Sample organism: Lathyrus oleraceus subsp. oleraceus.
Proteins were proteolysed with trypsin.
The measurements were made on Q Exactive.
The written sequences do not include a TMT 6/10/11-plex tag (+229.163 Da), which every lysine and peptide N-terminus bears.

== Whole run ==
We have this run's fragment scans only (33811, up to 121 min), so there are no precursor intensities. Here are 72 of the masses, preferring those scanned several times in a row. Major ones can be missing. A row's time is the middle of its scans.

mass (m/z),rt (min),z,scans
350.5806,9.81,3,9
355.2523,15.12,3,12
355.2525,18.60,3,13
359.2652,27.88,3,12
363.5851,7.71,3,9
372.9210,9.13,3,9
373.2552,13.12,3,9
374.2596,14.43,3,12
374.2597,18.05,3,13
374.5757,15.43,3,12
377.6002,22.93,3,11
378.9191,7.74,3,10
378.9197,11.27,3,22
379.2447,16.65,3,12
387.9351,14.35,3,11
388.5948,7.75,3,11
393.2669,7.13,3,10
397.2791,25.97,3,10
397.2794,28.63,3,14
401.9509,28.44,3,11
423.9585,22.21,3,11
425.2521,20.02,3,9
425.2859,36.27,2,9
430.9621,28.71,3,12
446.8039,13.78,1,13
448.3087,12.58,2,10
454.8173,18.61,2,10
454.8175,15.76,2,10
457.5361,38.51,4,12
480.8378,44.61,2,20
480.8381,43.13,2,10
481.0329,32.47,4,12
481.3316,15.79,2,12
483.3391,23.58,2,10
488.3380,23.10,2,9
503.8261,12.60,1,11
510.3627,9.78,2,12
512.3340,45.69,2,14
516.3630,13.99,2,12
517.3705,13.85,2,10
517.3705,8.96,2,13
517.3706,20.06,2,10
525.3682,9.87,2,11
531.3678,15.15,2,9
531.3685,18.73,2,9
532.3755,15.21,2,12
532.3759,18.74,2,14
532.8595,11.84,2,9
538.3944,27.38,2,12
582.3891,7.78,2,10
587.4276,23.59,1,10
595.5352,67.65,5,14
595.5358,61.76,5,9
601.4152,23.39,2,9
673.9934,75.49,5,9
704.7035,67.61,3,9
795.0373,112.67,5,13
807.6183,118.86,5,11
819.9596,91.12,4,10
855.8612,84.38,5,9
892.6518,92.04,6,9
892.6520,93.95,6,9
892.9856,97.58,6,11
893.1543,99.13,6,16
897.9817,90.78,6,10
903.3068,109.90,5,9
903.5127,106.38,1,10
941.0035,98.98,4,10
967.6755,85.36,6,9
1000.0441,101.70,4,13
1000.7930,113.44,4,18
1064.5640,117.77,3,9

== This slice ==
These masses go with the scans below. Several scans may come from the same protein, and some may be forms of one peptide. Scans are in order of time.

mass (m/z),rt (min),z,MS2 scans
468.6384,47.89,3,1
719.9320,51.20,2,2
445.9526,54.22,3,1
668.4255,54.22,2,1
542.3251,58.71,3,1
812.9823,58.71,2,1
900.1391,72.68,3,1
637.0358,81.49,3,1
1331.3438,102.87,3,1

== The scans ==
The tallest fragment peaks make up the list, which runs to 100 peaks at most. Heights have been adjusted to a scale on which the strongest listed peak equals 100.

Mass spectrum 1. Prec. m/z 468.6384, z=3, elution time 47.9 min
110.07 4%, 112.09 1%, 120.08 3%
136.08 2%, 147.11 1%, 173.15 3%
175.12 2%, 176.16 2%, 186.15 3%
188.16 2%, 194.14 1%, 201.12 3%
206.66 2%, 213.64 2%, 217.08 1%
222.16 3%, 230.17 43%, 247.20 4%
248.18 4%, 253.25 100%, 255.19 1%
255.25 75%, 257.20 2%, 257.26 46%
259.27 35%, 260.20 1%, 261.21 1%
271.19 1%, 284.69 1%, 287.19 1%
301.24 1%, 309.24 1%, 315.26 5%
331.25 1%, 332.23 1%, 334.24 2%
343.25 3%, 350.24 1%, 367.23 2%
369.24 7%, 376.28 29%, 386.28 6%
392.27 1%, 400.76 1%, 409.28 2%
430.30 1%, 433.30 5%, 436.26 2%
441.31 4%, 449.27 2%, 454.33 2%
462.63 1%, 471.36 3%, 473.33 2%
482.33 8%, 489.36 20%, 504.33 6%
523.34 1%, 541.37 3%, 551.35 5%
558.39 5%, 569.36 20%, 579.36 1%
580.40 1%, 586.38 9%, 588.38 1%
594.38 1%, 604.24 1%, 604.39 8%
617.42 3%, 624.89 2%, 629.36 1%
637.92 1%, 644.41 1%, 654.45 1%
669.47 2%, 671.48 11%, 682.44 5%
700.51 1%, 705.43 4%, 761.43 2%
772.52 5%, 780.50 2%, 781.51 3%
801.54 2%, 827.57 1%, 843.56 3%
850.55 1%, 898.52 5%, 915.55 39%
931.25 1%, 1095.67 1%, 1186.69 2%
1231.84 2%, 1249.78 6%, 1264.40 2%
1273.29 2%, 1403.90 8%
Leading candidate: RLSLTDLK
Conf.: 0.65
Alternative assignments: RLSLTDIK - 0.35
The sequence fits with Ile and with Leu.
Protein: Large ribosomal subunit protein eL14 (P55844)
Peak identities (best match): 112.09 R-NH3 immonium, 230.17 intact tag, 284.69 b3-H2O^2, 350.24 b4^2, 376.28 y1, 400.76 b5^2, 449.27 b6-H2O^2, 462.63 parent-H2O^3, 471.36 a2, 482.33 b2-NH3, 489.36 y2, 558.39 a3, 569.36 b3-NH3, 586.38 b3, 604.39 y3, 682.44 b4-NH3, 705.43 y4, 898.52 b6-NH3, 915.55 b6, 1403.90 parent

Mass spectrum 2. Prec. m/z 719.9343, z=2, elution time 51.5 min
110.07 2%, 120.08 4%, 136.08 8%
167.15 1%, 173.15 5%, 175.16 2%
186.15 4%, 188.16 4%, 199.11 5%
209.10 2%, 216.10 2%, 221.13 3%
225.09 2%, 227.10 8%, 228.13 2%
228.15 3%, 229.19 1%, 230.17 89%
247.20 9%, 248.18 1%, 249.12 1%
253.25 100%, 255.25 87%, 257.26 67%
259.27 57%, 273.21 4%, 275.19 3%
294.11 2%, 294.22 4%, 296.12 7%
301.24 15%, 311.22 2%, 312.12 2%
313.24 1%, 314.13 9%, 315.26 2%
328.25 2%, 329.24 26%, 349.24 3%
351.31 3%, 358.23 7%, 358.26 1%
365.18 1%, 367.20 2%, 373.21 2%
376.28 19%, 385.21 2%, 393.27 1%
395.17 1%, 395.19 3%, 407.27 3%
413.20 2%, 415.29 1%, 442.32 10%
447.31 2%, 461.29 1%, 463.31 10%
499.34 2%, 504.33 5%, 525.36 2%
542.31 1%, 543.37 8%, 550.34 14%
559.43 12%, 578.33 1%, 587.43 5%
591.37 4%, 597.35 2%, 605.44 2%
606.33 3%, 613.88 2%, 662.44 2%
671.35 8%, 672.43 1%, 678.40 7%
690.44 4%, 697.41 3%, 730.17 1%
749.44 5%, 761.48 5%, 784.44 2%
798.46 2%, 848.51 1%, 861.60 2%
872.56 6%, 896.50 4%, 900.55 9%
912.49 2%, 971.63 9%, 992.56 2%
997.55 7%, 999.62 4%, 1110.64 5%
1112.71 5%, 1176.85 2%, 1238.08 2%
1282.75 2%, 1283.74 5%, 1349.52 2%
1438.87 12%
Leading candidate: VITFASSGAK
Conf.: 0.99
Alternative assignments: none in contention
Protein: tripeptidyl-peptidase II (KIW84_012936, A0A9D5BIU3)
Peak identities: 120.08 F immonium, 230.17 intact tag, 301.24 a1, 329.24 b1, 358.26 y1-H2O, 376.28 y1, 442.32 b2, 447.31 y2, 504.33 y3, 525.36 b3-H2O, 543.37 b3, 591.37 y4, 662.44 a4, 672.43 b4-H2O, 678.40 y5, 690.44 b4, 749.44 y6, 761.48 b5, 848.51 b6, 896.50 y7, 992.56 b8, 997.55 y8, 1110.64 y9, 1438.87 parent

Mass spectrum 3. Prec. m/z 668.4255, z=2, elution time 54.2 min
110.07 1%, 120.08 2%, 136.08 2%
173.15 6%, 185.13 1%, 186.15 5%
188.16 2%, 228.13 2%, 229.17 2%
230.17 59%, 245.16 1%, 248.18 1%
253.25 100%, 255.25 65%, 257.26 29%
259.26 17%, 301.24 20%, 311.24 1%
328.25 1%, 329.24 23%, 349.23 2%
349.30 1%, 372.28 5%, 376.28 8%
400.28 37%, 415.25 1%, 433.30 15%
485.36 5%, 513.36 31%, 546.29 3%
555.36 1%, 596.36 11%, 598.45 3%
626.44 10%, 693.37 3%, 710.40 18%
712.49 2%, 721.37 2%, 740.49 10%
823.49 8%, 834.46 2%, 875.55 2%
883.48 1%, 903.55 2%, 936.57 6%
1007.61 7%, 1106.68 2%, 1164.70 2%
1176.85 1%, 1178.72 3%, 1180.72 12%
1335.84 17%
Leading candidate: VALINYGK
Conf.: 0.99
Alternative assignments: none in contention
Protein: Large ribosomal subunit protein eL14 (P55844)
Peak identities: 136.08 Y immonium, 230.17 intact tag, 301.24 a1, 329.24 b1, 372.28 a2, 376.28 y1, 400.28 b2, 433.30 y2, 485.36 a3, 513.36 b3, 596.36 y3, 598.45 a4, 626.44 b4, 710.40 y4, 712.49 a5, 740.49 b5, 823.49 y5, 875.55 a6, 903.55 b6, 936.57 y6, 1007.61 y7, 1335.84 parent

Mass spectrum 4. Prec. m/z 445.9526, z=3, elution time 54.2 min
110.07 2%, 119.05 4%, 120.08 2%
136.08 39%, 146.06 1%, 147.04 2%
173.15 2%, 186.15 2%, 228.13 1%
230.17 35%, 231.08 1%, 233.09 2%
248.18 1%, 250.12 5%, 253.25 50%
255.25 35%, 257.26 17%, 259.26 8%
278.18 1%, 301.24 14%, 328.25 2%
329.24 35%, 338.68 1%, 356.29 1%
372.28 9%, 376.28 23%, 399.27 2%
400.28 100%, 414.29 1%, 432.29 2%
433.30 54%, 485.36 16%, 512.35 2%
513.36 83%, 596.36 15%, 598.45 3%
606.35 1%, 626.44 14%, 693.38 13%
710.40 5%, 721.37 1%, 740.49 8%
The same neutral mass as scan 3, in a different charge state and at about the same time. Shared peaks include that scan's b2, b3, b4, b5, y1, y2, y3 and y4.
Leading candidate: VALINYGK
Conf.: 0.99
Alternative assignments: none in contention
Protein: Large ribosomal subunit protein eL14 (P55844)
Peak identities: 136.08 Y immonium, 228.13 int IN, 230.17 intact tag, 301.24 a1, 329.24 b1, 372.28 a2, 376.28 y1, 400.28 b2, 433.30 y2, 485.36 a3, 513.36 b3, 596.36 y3, 598.45 a4, 626.44 b4, 693.38 y4-NH3, 710.40 y4, 740.49 b5

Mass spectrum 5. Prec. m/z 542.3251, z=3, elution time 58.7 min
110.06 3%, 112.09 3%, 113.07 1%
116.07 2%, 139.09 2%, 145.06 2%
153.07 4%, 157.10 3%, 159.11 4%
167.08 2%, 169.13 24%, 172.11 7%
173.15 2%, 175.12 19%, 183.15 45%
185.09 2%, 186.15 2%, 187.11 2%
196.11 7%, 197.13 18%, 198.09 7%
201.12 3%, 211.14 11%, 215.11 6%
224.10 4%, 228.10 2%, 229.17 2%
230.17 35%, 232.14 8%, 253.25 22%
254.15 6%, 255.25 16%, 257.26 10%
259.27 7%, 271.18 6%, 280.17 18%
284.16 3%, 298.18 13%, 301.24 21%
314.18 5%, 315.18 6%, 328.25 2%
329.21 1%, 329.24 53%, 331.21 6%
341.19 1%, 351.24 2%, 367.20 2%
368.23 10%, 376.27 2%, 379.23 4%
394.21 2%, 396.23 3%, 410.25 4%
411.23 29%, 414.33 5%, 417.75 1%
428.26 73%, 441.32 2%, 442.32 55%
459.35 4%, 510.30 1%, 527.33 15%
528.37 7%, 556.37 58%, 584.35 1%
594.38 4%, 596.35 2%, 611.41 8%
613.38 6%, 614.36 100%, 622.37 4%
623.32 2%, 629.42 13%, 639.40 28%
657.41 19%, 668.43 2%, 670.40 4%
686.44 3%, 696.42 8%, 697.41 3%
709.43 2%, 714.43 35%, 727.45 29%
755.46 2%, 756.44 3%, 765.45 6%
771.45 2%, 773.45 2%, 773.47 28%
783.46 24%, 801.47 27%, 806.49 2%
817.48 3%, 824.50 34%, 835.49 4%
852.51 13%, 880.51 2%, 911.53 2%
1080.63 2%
Leading candidate: VLNTGSPISVPVGR
Conf.: 0.99
Alternative assignments: none in contention
Protein: ATP synthase subunit beta (KIW84_065960, A0A9D4WEE2)
Peak identities: 112.09 R-NH3 immonium, 145.06 int GS, 157.10 int VG, 159.11 int SV-CO, 167.08 int SP-H2O, 169.13 int VP-CO, 175.12 y1, 183.15 int PI-CO, 185.09 int SP, 187.11 int SV, 197.13 int VP, 201.12 int IS, 211.14 int PI, 215.11 y2-NH3, 230.17 intact tag, 232.14 y2, 254.15 int PVG, 280.17 int SPI-H2O, 284.16 int SVP, 298.18 int SPI, 301.24 a1, 314.18 y3-NH3, 329.24 b1, 331.21 y3, 410.25 y4-H2O, 411.23 y4-NH3, 414.33 a2, 428.26 y4, 442.32 b2, 510.30 y5-NH3, 527.33 y5, 528.37 a3, 556.37 b3, 596.35 y6-H2O, 614.36 y6, 629.42 a4, 639.40 b4-H2O, 657.41 b4, 686.44 a5, 696.42 b5-H2O, 697.41 b5-NH3, 709.43 y7-H2O, 714.43 b5, 727.45 y7, 773.47 a6, 783.46 b6-H2O, 801.47 b6, 806.49 y8-H2O, 824.50 y8, 880.51 b7-H2O, 911.53 y9, 1080.63 b9-H2O

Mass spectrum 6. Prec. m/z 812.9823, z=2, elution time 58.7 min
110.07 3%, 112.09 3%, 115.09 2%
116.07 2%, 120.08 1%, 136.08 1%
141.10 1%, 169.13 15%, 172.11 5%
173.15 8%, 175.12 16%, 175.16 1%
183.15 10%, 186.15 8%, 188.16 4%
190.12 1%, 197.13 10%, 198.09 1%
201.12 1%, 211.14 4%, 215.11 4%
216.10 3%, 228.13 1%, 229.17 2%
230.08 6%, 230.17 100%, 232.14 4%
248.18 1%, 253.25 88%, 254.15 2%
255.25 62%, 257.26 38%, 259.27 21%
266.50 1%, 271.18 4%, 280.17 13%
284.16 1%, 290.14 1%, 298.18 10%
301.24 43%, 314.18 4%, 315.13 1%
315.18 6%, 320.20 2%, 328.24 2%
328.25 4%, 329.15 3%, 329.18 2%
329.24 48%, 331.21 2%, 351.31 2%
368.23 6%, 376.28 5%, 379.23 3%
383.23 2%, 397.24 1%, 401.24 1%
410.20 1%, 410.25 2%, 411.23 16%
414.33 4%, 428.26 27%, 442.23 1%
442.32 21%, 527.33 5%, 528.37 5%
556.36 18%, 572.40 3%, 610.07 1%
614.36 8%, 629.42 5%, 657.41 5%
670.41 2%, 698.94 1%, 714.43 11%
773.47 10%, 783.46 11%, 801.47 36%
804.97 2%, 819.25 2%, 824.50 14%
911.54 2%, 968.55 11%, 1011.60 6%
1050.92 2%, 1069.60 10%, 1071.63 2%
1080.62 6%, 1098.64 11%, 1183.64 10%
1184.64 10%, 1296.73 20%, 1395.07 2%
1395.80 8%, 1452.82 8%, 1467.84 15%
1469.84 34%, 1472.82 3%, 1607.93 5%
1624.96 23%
Same neutral mass as scan 5, at another charge and at about the same time. Recurring here: that scan's y1, y2, y3, y4, y5, y6, y8 and y9.
Leading candidate: VLNTGSPISVPVGR
Conf.: 0.99
Alternative assignments: none in contention
Protein: ATP synthase subunit beta (KIW84_065960, A0A9D4WEE2)
Peak identities: 112.09 R-NH3 immonium, 175.12 y1, 215.11 y2-NH3, 230.17 intact tag, 232.14 y2, 254.15 int PVG, 280.17 int SPI-H2O, 284.16 int SVP, 298.18 int SPI, 301.24 a1, 314.18 y3-NH3, 329.18 int LNT, 329.24 b1, 331.21 y3, 383.23 int SVPV, 397.24 int PISV, 410.25 y4-H2O, 411.23 y4-NH3, 414.33 a2, 428.26 y4, 442.32 b2, 527.33 y5, 528.37 a3, 556.36 b3, 614.36 y6, 629.42 a4, 657.41 b4, 714.43 b5, 773.47 a6, 783.46 b6-H2O, 801.47 b6, 824.50 y8, 911.54 y9, 968.55 y10, 1011.60 b8, 1069.60 y11, 1080.62 b9-H2O, 1098.64 b9, 1183.64 y12, 1184.64 y12 isotope, 1296.73 y13, 1624.96 parent

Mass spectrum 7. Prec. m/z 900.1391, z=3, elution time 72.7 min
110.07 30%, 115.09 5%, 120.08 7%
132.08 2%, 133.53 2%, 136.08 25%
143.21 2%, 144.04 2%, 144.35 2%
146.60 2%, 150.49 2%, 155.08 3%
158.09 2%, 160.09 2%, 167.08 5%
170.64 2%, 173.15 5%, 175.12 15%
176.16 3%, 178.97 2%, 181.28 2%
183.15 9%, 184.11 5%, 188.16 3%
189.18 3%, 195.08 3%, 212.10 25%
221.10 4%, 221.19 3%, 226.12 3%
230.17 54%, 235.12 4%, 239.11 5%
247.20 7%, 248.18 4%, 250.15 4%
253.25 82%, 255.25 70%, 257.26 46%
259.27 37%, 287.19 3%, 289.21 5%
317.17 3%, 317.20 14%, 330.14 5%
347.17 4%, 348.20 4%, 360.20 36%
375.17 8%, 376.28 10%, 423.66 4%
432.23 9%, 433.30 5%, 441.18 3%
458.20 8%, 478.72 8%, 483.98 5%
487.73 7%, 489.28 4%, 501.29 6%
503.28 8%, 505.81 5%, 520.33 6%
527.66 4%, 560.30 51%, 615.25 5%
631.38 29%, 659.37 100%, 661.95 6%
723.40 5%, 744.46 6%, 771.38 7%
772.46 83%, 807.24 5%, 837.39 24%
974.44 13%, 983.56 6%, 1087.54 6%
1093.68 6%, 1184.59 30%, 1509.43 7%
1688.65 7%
Leading candidate: SWGVLPNYTGPLPLHTNFDQGR
Conf.: 0.99
Alternative assignments: none in contention
Protein: mannosyl-glycoprotein endo-beta-N-acetylglucosaminidase (KIW84_053813, A0A9D4WVZ5)
Peak identities: 110.07 H immonium, 120.08 F immonium, 136.08 Y immonium, 155.08 int GP, 158.09 y1-NH3, 175.12 y1, 184.11 int PN-CO, 212.10 int PN, 221.10 int HT-H2O, 230.17 intact tag, 239.11 int HT, 289.21 a1, 317.20 b1, 348.20 int PLH, 360.20 y3, 375.17 int PNY, 458.20 y4-NH3, 478.72 y8-H2O^2, 487.73 y8^2, 503.28 b2, 560.30 b3, 631.38 a4, 659.37 b4, 744.46 a5, 772.46 b5, 837.39 y7, 974.44 y8, 983.56 b7, 1184.59 y10

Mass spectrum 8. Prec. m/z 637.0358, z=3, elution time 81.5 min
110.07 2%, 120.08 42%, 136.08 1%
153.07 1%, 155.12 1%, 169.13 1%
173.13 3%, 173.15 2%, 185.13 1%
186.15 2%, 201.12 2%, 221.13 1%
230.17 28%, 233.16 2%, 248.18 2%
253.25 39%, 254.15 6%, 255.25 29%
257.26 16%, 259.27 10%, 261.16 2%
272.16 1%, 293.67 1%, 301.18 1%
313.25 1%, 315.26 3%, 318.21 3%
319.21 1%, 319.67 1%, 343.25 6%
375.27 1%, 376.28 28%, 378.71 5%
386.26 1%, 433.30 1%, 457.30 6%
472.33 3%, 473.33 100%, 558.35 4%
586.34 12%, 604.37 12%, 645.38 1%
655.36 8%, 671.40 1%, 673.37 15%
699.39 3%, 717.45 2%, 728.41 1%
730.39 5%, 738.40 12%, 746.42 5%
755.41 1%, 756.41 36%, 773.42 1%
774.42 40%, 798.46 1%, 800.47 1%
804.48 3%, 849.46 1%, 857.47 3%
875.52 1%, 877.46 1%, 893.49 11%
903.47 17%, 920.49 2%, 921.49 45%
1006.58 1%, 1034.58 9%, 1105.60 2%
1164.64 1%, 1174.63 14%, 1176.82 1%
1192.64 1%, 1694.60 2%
Leading candidate: LNESTFLASLMPK
Conf.: 0.99
Alternative assignments: none in contention
Protein: tripeptidyl-peptidase II (KIW84_012936, A0A9D5BIU3)
Peak identities: 120.08 F immonium, 173.13 int SL-CO, 185.13 int LA, 201.12 int SL, 230.17 intact tag, 233.16 int FL-CO, 254.15 int LAS-H2O, 261.16 int FL, 272.16 int LAS, 315.26 a1, 343.25 b1, 376.28 y1, 457.30 b2, 473.33 y2, 558.35 a3, 586.34 b3, 604.37 y3, 645.38 a4, 655.36 b4-H2O, 673.37 b4, 717.45 y4, 746.42 a5, 756.41 b5-H2O, 774.42 b5, 804.48 y5, 875.52 y6, 893.49 a6, 903.47 b6-H2O, 921.49 b6, 1006.58 a7, 1034.58 b7, 1105.60 b8, 1174.63 b9-H2O, 1192.64 b9

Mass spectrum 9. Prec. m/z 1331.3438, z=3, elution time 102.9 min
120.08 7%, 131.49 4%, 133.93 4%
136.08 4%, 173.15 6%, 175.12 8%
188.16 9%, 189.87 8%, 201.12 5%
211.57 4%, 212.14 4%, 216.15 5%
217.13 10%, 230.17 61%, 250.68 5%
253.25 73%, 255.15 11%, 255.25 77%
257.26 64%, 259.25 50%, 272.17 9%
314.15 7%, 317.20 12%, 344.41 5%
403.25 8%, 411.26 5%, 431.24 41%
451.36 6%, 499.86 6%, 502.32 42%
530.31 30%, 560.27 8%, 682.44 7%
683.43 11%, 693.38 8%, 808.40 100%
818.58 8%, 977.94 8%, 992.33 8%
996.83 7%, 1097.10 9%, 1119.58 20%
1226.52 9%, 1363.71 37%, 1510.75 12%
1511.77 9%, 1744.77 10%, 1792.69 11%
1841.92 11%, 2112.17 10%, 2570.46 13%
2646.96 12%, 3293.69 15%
Leading candidate: no peptide assigned

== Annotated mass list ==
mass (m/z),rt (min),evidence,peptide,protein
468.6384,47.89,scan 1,RLSLTDLK (I or L uncertain),Large ribosomal subunit protein eL14 (P55844)
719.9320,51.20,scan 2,VITFASSGAK,tripeptidyl-peptidase II (A0A9D5BIU3)
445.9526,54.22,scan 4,VALINYGK,Large ribosomal subunit protein eL14 (P55844)
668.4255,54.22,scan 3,VALINYGK,Large ribosomal subunit protein eL14 (P55844)
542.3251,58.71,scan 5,VLNTGSPISVPVGR,ATP synthase subunit beta (A0A9D4WEE2)
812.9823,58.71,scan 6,VLNTGSPISVPVGR,ATP synthase subunit beta (A0A9D4WEE2)
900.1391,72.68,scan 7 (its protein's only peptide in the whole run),SWGVLPNYTGPLPLHTNFDQGR,mannosyl-glycoprotein endo-beta-N-acetylglucosaminidase (A0A9D4WVZ5) (rests on one peptide)
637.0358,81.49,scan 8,LNESTFLASLMPK,tripeptidyl-peptidase II (A0A9D5BIU3)
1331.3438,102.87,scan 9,unassigned,-

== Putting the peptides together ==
- Scans 1, 3 and 4: 2 peptides of Large ribosomal subunit protein eL14 (P55844). These scans cover residues 12-19 and 52-59 of its 133 residues.
- Scans 2 and 8: 2 peptides of tripeptidyl-peptidase II (KIW84_012936, A0A9D5BIU3). These scans cover residues 54-66 and 772-781 of its 1338 residues.